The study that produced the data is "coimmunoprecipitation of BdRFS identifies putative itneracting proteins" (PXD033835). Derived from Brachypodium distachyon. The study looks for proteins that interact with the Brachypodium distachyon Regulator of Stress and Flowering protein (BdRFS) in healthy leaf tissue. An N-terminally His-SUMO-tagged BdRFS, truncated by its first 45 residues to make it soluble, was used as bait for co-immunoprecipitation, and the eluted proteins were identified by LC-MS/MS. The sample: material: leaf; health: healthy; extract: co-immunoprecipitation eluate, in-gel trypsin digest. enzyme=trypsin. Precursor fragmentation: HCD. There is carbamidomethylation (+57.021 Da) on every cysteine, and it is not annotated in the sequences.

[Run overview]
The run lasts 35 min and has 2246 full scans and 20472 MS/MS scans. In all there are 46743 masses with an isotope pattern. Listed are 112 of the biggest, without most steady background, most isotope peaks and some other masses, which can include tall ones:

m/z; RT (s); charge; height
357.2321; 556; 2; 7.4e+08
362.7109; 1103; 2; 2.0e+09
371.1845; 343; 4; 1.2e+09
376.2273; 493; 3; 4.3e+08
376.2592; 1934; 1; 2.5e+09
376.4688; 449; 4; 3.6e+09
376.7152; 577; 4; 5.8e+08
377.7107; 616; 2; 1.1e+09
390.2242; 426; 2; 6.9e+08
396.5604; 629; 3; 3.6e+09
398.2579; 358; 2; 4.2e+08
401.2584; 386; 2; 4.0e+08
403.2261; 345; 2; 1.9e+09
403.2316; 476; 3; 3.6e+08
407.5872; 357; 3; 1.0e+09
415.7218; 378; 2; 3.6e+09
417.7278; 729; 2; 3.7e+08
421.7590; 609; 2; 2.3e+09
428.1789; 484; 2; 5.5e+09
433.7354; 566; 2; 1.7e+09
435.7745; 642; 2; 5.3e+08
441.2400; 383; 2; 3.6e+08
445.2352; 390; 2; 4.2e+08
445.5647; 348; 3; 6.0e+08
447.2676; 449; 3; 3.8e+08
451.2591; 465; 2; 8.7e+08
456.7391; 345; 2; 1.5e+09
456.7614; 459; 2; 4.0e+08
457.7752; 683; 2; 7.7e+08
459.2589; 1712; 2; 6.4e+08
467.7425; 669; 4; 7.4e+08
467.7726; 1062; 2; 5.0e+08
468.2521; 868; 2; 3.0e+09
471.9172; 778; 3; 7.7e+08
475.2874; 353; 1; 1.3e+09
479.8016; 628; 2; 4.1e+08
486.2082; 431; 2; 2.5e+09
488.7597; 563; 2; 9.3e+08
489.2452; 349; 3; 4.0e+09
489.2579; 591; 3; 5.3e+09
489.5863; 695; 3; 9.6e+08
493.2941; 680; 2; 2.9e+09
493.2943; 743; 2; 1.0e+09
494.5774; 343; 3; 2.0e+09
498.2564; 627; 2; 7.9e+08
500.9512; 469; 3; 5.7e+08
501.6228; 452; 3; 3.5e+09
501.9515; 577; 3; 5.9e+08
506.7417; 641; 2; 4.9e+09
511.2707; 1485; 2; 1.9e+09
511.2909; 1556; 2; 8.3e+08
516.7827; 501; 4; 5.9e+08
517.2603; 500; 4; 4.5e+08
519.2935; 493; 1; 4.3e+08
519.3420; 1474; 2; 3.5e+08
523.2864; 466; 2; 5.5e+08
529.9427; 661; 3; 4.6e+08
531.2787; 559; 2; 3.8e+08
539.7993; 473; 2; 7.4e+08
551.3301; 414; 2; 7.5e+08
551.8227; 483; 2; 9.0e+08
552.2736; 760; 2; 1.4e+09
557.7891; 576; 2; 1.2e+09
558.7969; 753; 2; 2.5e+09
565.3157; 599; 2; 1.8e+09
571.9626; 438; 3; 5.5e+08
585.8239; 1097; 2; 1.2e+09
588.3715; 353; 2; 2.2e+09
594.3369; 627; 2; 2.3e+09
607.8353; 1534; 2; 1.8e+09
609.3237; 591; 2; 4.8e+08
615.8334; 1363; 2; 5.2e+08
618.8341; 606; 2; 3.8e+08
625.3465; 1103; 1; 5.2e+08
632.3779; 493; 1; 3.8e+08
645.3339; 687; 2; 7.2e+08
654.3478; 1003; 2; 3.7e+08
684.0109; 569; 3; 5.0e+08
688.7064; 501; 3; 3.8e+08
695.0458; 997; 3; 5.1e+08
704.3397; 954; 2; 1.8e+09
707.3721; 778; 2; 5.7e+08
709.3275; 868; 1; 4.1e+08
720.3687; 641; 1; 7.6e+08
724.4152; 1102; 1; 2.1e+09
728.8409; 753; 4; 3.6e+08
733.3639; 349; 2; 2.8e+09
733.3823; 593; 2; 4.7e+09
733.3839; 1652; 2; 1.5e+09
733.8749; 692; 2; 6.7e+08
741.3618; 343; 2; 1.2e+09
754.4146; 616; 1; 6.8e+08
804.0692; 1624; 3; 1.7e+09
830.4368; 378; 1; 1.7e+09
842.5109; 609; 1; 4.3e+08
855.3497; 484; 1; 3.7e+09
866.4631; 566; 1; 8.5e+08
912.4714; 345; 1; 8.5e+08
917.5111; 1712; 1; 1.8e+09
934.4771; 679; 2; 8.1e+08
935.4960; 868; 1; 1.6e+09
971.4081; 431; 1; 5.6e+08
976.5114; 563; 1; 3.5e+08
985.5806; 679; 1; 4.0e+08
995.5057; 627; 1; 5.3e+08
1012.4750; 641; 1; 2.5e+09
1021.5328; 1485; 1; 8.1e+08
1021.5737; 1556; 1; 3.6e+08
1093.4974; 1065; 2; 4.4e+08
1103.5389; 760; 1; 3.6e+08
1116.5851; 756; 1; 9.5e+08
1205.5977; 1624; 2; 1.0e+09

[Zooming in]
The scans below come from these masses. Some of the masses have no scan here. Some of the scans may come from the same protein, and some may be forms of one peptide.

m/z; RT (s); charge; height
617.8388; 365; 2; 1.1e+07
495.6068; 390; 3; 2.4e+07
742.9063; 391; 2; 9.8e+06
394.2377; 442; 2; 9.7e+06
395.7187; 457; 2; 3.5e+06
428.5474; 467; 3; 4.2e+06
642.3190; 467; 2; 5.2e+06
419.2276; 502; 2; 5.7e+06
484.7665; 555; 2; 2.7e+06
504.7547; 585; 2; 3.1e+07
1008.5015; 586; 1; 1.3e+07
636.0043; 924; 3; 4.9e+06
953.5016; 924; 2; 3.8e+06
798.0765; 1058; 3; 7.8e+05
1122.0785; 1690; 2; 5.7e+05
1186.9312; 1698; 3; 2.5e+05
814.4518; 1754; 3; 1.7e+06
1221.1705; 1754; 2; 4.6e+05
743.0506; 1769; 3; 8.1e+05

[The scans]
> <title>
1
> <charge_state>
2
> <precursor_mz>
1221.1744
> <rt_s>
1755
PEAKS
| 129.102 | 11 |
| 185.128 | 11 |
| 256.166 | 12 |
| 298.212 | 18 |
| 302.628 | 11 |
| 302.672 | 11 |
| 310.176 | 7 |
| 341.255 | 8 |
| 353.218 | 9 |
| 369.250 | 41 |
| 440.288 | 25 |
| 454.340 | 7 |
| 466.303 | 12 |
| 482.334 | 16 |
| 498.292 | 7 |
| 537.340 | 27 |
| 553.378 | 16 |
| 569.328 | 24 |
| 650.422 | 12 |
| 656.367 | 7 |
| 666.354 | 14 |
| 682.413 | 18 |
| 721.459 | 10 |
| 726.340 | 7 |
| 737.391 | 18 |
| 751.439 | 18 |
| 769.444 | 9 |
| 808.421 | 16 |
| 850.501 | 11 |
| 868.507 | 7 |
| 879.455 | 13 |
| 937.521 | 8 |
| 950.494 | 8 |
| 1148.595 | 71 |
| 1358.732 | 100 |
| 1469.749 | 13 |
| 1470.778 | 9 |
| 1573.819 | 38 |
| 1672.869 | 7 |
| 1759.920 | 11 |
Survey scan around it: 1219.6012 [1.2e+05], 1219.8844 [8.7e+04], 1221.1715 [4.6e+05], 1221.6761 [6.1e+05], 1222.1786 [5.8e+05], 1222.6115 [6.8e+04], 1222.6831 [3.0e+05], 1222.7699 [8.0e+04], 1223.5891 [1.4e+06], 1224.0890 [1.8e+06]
Top hit: LALALAESVSQPIPTAAAANELYK
Chance of being right: 0.99
Fragment annotation:
y13 1358.732
y11 1148.595
b4 369.250
y15 1573.819
b3 298.212
b8-H2O 751.439
b7 682.413
b5 482.334
y7 808.421
y8 879.455
internal-ALA 256.166
b9-H2O 850.501
y1-H2O 129.102
b2 185.128
y17 1759.920
b8 769.444
a4 341.255
y9 950.494
y2 310.176
b9 868.507
a5 454.340

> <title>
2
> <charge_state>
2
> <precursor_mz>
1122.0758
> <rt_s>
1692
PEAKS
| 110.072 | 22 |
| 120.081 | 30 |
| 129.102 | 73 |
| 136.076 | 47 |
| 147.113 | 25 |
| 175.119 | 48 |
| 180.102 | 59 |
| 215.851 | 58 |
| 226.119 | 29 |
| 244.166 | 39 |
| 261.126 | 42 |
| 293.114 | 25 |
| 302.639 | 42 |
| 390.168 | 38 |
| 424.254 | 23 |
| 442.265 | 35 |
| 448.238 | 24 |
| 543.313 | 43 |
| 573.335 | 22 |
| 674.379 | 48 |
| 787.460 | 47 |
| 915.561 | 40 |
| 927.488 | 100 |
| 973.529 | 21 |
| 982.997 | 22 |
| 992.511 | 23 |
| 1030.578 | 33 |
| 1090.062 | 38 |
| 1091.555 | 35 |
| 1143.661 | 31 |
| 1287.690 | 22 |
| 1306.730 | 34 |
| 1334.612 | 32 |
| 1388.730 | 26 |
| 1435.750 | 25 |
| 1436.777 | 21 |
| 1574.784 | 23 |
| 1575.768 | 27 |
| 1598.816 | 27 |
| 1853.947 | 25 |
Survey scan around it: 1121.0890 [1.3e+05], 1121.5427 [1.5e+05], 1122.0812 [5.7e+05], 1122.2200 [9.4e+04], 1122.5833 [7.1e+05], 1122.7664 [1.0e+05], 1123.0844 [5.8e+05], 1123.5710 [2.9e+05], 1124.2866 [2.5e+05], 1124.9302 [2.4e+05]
Top hit: LM(+15.99)EPGTYEYLDKITGELVR
Chance of being right: 0.99
Fragment annotation:
y16^2 927.488
y1 175.119
y6 674.379
y7 787.460
imm. Y 136.076
b2 261.126
y8 915.561
precursor-CH4SO^2 1090.062
b3 390.168
y11 1306.730
y9 1030.578
y10 1143.661
y13 1598.816
y12 1435.750
internal-YE 293.114
y16 1853.947
y5 573.335
y17-H2O^2 982.997

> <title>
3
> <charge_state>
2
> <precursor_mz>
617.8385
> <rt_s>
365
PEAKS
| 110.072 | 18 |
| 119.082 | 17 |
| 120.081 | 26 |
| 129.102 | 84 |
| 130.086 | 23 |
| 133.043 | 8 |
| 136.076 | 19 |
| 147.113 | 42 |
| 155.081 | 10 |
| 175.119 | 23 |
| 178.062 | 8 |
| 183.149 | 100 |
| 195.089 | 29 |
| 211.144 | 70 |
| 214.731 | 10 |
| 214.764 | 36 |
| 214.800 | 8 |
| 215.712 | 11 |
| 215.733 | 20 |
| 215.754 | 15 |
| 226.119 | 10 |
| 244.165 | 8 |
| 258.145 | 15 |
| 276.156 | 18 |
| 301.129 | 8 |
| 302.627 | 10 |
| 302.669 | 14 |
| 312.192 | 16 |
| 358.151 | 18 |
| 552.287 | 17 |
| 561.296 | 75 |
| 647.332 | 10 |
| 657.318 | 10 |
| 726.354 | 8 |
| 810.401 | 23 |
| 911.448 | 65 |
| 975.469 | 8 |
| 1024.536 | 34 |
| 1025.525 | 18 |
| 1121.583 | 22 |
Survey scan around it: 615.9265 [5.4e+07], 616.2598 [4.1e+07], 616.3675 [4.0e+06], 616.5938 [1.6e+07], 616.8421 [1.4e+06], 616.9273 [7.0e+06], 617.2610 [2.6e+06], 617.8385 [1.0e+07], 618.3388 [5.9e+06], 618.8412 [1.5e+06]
Top hit: IPLTYNKEEK
Chance of being right: 0.99
Fragment annotation:
a2 183.149
y1-H2O 129.102
y9^2 561.296
b2 211.144
y7 911.448
y1 147.113
y8 1024.536
y1-NH3 130.086
y6 810.401
y9 1121.583
imm. Y 136.076
y2 276.156
y9-H2O^2 552.287
internal-PLT 312.192
y2-H2O 258.145
y5 647.332

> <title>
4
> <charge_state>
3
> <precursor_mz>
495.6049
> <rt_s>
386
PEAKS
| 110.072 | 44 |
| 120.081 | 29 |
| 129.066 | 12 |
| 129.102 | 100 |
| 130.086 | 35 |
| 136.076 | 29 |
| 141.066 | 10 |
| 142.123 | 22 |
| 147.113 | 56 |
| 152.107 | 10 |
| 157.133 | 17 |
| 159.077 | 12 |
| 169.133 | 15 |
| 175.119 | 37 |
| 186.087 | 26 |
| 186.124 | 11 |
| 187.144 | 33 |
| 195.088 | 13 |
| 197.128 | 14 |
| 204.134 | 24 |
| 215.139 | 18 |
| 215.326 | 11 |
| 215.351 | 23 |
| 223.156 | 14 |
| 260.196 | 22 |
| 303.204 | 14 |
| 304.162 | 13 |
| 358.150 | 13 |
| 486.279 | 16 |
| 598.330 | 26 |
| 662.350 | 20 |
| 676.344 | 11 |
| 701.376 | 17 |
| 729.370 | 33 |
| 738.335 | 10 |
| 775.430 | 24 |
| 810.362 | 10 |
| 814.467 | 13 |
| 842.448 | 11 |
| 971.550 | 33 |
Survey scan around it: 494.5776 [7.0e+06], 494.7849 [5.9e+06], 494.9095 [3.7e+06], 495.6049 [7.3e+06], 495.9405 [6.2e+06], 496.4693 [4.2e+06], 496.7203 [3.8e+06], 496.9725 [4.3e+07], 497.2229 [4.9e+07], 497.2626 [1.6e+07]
Top hit: LTGQNPVLTKEER
Chance of being right: 0.90
Fragment annotation:
y1 175.119
a2 187.144
y8 971.550
y10-H2O^2 598.330
y6 775.430
y5 662.350
b2 215.139
y8^2 486.279
b2-H2O 197.128
y2 304.162

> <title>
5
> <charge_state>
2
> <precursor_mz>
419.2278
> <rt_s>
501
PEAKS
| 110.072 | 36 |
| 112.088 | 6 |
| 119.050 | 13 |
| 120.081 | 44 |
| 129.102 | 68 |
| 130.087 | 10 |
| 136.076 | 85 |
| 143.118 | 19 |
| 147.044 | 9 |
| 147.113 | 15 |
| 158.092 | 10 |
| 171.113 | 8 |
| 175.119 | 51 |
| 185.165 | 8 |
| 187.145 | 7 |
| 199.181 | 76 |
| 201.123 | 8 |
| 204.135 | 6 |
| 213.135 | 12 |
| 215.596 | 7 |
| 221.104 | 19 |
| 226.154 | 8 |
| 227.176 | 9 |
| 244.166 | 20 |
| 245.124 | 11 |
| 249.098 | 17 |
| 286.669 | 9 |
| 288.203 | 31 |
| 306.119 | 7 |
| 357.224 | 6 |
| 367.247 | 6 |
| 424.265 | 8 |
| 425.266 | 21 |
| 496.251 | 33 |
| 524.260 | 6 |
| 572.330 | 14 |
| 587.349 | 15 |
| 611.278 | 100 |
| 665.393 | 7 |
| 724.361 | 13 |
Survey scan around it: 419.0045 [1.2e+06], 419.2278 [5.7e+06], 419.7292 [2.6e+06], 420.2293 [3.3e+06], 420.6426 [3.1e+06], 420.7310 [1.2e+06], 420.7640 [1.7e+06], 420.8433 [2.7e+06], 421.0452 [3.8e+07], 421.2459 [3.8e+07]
Top hit: LIDAYSR
Chance of being right: 0.75
Fragment annotation:
y5 611.278
imm. Y 136.076
a2 199.181
y1 175.119
y4 496.251
y6 724.361
y2-NH3 245.124
y1-NH3 158.092
b2 227.176
imm. R-NH3 112.088

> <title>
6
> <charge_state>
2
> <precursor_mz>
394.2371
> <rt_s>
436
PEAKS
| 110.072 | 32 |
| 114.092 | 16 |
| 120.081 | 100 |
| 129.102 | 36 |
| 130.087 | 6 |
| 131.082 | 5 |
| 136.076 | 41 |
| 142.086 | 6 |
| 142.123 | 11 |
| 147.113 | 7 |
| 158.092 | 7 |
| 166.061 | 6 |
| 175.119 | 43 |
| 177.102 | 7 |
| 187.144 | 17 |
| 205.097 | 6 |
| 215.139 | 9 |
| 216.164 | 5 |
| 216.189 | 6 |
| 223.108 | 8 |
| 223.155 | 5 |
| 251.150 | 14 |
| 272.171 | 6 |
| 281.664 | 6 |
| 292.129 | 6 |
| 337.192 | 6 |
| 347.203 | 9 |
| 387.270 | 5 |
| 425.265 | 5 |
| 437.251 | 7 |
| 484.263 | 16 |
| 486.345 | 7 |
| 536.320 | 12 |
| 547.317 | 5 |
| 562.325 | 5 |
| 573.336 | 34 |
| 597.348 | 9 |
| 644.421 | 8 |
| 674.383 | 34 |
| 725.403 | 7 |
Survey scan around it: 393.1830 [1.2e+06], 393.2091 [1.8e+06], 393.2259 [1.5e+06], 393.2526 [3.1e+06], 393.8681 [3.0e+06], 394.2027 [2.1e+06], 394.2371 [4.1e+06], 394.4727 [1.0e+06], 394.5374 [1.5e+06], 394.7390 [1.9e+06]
Compared with scan 2, this peptide measures about 1455.68 Da lighter. Shared peaks include that scan's y1, y5 and y6.
Top hit: ITGELVR
Chance of being right: 0.95
Fragment annotation:
y1 175.119
y6 674.383
y5 573.336
a2 187.144
b2 215.139
y1-NH3 158.092
y3 387.270

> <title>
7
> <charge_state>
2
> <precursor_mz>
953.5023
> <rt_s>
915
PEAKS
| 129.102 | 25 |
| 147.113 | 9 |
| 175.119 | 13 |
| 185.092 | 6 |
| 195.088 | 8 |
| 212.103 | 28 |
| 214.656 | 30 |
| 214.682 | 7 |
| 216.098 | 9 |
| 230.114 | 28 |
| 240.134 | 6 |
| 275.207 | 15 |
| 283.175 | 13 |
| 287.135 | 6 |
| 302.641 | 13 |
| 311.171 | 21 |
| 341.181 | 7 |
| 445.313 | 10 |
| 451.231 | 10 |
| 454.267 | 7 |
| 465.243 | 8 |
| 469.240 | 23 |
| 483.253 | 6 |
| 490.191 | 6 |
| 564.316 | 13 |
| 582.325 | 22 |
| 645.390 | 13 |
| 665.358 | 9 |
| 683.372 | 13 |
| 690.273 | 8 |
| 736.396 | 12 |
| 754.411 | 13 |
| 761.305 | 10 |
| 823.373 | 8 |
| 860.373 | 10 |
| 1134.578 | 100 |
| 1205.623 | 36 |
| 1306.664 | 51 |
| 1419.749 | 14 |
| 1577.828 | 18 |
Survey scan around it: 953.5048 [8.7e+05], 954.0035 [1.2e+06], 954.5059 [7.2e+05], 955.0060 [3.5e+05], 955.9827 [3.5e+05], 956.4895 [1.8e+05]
Top hit: GATVGTLTAPYNDAEAVKK
Chance of being right: 0.99
Fragment annotation:
y10 1134.578
y12 1306.664
y11 1205.623
b3-H2O 212.103
b3 230.114
y1-H2O 129.102
b6-H2O 469.240
b7-H2O 582.325
b4-H2O 311.171
y15 1577.828
y2 275.207
y13 1419.749
b9-H2O 754.411
y6 645.390
b8-H2O 683.372
y4 445.313
y1 147.113
internal-PYNDAE 690.273
internal-PYND 490.191

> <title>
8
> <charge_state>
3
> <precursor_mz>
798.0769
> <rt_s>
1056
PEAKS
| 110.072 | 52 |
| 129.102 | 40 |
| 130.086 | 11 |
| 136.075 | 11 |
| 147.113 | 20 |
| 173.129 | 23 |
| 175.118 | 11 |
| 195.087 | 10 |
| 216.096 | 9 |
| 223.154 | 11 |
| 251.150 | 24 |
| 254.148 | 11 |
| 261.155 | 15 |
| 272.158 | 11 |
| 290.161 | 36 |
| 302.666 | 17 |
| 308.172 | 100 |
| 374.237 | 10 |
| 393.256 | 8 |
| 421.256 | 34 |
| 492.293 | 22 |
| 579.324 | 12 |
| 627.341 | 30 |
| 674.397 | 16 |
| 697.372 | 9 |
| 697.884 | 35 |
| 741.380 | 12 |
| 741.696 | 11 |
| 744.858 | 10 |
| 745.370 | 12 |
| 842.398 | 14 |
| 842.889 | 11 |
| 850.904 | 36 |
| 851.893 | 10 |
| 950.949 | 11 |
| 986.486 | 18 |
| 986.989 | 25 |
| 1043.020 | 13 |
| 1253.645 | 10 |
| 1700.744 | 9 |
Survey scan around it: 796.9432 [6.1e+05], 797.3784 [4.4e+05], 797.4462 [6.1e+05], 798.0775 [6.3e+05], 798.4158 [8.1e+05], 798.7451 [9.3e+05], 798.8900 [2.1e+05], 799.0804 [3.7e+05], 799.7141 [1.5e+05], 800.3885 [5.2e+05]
Top hit: GIHLASIPDGLADDEDRKDLNK
Chance of being right: 0.90
Fragment annotation:
b3 308.172
imm. H 110.072
y1-H2O 129.102
y15^2 850.904
b6^2 290.161
b4 421.256
y18^2 iso1 986.989
internal-IH 251.150
b5 492.293
y1 147.113
y18^2 986.486
b7-H2O 674.397
y2 261.155
y15-NH3^2 842.398
y19^2 1043.020
b6 579.324
internal-IH-CO 223.154
internal-LAS-H2O 254.148
internal-LAS 272.158
y1-NH3 130.086
y17^2 950.949
y3 374.237
y13^2 744.858

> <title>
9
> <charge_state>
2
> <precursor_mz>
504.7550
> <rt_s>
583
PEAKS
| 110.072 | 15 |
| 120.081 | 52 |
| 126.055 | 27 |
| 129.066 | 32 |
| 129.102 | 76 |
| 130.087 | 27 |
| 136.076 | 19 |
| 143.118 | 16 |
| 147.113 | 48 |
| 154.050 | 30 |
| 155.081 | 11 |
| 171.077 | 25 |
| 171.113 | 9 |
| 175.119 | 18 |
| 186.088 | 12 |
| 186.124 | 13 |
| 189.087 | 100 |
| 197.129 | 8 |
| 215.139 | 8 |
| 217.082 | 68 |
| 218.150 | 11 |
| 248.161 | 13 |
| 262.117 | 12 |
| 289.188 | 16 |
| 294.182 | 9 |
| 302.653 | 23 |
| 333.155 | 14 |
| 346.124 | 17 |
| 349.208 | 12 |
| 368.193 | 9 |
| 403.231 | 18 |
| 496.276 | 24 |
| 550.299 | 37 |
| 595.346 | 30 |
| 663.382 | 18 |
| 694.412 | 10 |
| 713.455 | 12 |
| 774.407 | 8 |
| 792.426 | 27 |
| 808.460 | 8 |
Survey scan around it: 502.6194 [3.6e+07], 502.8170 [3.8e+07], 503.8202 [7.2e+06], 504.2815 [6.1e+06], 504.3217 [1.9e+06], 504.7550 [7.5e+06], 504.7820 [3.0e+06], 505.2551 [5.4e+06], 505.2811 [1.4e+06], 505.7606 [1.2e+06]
Top hit: SEEIFNAAK
Chance of being right: 0.99
Fragment annotation:
a2 189.087
y1-H2O 129.102
b2 217.082
imm. F 120.081
y1 147.113
y5 550.299
y7 792.426
y1-NH3 130.087
y6 663.382
y4 403.231
b3 346.124
y3 289.188
internal-FNA 333.155
internal-NA 186.088
internal-FN 262.117
y2 218.150

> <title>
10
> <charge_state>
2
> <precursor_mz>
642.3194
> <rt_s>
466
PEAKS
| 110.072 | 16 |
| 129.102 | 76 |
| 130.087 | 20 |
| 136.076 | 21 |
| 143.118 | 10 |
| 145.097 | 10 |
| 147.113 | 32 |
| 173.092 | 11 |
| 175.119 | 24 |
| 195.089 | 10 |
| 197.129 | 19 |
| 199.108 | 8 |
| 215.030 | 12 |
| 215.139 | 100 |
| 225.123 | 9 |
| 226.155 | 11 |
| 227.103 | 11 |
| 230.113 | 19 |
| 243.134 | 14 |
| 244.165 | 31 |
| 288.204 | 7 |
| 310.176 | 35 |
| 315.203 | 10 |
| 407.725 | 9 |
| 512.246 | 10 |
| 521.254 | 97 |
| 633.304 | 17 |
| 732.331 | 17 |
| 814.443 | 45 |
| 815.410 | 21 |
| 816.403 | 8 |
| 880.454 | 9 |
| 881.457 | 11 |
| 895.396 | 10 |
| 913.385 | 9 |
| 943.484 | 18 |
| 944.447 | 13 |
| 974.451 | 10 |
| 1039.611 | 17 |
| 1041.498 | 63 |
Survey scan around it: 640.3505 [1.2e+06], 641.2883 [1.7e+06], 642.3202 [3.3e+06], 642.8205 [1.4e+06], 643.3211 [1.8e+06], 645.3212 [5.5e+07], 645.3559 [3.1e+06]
Top hit: ELPEGRYEYK
Chance of being right: 0.99
Fragment annotation:
a2 215.139
y8^2 521.254
y1-H2O 129.102
y8 1041.498
y2 310.176
y1 147.113
imm. Y 136.076
y6 815.410
y1-NH3 130.087
internal-PEGRYE 732.331
b2 243.134
y7 944.447
internal-PE 227.103
b8 974.451
y8-H2O^2 512.246
b2-H2O 225.123
internal-PE-CO 199.108

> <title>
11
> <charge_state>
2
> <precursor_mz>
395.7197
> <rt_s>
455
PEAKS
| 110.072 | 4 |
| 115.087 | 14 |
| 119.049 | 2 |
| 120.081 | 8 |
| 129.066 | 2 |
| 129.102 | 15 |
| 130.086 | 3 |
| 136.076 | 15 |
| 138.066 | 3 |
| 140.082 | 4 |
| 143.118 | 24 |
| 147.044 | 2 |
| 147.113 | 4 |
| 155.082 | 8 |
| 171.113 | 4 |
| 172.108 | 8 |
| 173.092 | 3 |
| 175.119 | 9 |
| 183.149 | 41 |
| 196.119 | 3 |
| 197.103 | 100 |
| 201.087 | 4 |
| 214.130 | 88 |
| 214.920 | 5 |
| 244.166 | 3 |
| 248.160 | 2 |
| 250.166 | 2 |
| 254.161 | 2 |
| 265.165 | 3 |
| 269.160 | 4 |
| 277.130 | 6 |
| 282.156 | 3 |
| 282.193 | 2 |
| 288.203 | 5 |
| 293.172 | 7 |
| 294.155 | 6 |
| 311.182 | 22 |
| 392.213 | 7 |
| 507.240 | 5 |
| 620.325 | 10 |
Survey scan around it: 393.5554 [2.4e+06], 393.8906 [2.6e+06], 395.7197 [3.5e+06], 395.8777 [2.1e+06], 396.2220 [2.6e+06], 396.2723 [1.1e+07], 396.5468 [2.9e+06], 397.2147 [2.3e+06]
Top hit: GILDSGTK
Chance of being right: 0.90
Fragment annotation:
a2 143.118
y1-H2O 129.102
y6 620.325
y4 392.213
y5 507.240
y1 147.113
b2 171.113
y1-NH3 130.086
y2 248.160

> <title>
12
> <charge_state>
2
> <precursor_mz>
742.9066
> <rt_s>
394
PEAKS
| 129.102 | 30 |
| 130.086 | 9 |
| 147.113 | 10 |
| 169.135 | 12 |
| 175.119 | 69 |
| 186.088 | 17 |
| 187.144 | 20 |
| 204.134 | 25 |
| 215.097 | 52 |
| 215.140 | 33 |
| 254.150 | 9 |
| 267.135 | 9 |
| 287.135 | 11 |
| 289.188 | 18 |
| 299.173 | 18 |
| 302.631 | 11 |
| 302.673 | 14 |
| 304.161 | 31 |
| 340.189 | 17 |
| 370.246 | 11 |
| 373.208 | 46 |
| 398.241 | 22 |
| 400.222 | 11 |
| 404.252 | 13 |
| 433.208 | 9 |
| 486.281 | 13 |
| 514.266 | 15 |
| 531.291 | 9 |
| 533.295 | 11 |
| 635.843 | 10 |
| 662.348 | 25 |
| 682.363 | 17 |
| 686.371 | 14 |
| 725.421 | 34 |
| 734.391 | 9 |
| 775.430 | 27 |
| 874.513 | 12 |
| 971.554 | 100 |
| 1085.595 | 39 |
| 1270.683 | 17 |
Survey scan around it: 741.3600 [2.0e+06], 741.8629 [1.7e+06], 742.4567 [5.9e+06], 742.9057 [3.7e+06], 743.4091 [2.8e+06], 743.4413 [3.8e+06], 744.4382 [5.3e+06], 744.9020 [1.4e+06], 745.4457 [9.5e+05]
Same neutral mass as scan 4, in a different charge state and at about the same time. The peaks in common include scan 4's b2, y1, y2, y5, y6, y8 and y8^2.
Top hit: LTGQNPVLTKEER
Chance of being right: 0.99
Fragment annotation:
y8 971.554
y1 175.119
y9 1085.595
b2 215.140
y2 304.161
y6 775.430
y5 662.348
a2 187.144
internal-GQ 186.088
y11 1270.683
b5 514.266
y12^2 686.371
y8^2 486.281
y7 874.513
y2-NH3 287.135
b4 400.222
y11^2 635.843
b3-H2O 254.150
precursor-NH3^2 734.391
y3 433.208

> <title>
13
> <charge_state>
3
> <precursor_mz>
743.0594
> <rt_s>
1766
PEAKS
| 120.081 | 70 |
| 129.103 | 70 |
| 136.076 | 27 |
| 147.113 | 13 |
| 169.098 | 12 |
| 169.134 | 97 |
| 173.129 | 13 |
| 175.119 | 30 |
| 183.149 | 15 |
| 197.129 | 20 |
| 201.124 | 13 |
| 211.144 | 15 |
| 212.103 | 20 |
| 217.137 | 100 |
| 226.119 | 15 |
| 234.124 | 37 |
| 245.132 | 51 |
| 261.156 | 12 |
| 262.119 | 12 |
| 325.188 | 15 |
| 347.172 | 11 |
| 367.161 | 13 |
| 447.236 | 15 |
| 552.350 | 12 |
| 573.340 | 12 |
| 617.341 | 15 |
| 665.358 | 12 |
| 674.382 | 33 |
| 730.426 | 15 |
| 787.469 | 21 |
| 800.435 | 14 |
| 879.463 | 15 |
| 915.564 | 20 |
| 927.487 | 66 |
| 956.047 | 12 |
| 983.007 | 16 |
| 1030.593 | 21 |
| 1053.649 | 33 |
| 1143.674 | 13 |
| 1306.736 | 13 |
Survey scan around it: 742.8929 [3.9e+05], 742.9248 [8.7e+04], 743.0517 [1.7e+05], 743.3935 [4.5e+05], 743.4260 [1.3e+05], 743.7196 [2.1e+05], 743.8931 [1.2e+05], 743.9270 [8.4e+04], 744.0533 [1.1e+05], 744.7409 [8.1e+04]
Compared with scan 2, the neutral mass is about 15.98 Da lighter. Recurring here: scan 2's y5, y6, y7, y8, y9, y10, y11 and y16^2.
Top hit: LMEPGTYEYLDKITGELVR
Chance of being right: 0.90
Fragment annotation:
a2 217.137
y16^2 927.487
b2 245.132
y6 674.382
y1 175.119
imm. Y 136.076
y7 787.469
y9 1030.593
y8 915.564
y17-H2O^2 983.007
y10 1143.674
y11 1306.736
y5 573.340
Likely interfering peptide: NFM(+15.99)TLPNIKVPLILGIWGGK (3+), giving y1 147.113, y3 261.156, b2 262.119, y4 447.236, y6 617.341, y7 730.426, y10 1053.649

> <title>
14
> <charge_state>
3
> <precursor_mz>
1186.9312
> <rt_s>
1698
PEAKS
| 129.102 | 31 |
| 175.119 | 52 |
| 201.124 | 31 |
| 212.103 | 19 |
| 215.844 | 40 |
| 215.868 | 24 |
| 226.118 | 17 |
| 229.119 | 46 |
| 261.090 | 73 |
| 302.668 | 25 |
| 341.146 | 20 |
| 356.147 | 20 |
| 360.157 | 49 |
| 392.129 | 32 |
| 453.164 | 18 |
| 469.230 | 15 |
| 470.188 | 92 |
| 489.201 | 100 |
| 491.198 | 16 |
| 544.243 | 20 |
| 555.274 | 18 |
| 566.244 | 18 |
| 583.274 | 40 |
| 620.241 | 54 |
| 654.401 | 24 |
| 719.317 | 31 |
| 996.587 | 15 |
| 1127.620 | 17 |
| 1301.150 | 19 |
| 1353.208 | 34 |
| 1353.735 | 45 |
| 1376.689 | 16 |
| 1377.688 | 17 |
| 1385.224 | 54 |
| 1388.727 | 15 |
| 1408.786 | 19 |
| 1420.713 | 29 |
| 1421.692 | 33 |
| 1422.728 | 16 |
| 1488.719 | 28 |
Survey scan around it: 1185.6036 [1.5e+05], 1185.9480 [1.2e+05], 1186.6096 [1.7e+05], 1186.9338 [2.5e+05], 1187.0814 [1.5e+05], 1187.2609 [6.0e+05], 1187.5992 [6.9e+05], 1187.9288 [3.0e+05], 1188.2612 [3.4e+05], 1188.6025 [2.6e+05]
Top hit: DIMEMVAPAGPM(+15.99)YQAGTLSGNPLAMTAGIHTLKR
Chance of being right: 0.85
Alternative assignments: DIMEMVAPAGPMYQAGTLSGNPLAM(+15.99)TAGIHTLKR - 0.05
Too few site-determining ions to place the modification firmly.
Fragment annotation, assuming the first:
b4 489.201
internal-ME 261.090
b5 620.241
y27^2 1385.224
y1 175.119
b3 360.157
b2 229.119
y27-CH4SO^2 1353.208
internal-MEM 392.129
b6 719.317
a2 201.124
y28^2 1420.713
y5 654.401
y25^2 1301.150
y13 1408.786
internal-NP 212.103
internal-PAG 226.118
y10 1127.620
y27-NH3^2 1376.689
internal-MEMV 491.198
y28-CH4SO^2 1388.727
y9 996.587

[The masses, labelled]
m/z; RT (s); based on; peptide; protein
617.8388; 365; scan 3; IPLTYNKEEK; Dual specificity protein phosphatase 4 (I1HAQ8)
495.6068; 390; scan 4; LTGQNPVLTKEER; Dual specificity protein phosphatase 4 (I1HAQ8)
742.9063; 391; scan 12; LTGQNPVLTKEER; Dual specificity protein phosphatase 4 (I1HAQ8)
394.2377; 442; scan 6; ITGELVR; Glutamate-1-semialdehyde 2,1-aminomutase, chloroplastic (I1I8X4)
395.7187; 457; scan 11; GILDSGTK; Glutamate-1-semialdehyde 2,1-aminomutase, chloroplastic (I1I8X4)
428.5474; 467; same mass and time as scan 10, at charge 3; ELPEGRYEYK; Dual specificity protein phosphatase 4 (I1HAQ8)
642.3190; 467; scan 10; ELPEGRYEYK; Dual specificity protein phosphatase 4 (I1HAQ8)
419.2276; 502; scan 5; LIDAYSR (uncertain); Glycosyltransferase (I1GN54), if the peptide is right
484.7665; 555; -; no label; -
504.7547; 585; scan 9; SEEIFNAAK; Glutamate-1-semialdehyde 2,1-aminomutase, chloroplastic (I1I8X4)
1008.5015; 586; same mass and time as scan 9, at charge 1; SEEIFNAAK; Glutamate-1-semialdehyde 2,1-aminomutase, chloroplastic (I1I8X4)
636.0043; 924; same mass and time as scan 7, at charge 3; GATVGTLTAPYNDAEAVKK; Glutamate-1-semialdehyde 2,1-aminomutase, chloroplastic (I1I8X4)
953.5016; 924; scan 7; GATVGTLTAPYNDAEAVKK; Glutamate-1-semialdehyde 2,1-aminomutase, chloroplastic (I1I8X4)
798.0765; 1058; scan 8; GIHLASIPDGLADDEDRKDLNK; Glycosyltransferase (I1GN54)
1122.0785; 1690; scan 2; LM(+15.99)EPGTYEYLDKITGELVR; Glutamate-1-semialdehyde 2,1-aminomutase, chloroplastic (I1I8X4)
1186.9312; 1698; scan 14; DIMEMVAPAGPM(+15.99)YQAGTLSGNPLAMTAGIHTLKR (site uncertain); Glutamate-1-semialdehyde 2,1-aminomutase, chloroplastic (I1I8X4)
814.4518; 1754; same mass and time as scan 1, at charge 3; LALALAESVSQPIPTAAAANELYK; Glyoxylate/succinic semialdehyde reductase 2, chloroplastic (I1HNS6)
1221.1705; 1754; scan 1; LALALAESVSQPIPTAAAANELYK; Glyoxylate/succinic semialdehyde reductase 2, chloroplastic (I1HNS6)
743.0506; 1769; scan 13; LMEPGTYEYLDKITGELVR; Glutamate-1-semialdehyde 2,1-aminomutase, chloroplastic (I1I8X4)

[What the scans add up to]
- Scans 2, 6, 7, 9, 11, 13 and 14: 6 peptides of Glutamate-1-semialdehyde 2,1-aminomutase, chloroplastic (LOC100845106, I1I8X4). These scans cover residues 51-59, 218-236 and 328-388 of its 472 residues.
- Scans 3, 4, 10 and 12: 3 peptides of Dual specificity protein phosphatase 4 (LOC100835154, I1HAQ8). These scans cover residues 272-281, 288-297 and 343-355 of its 368 residues.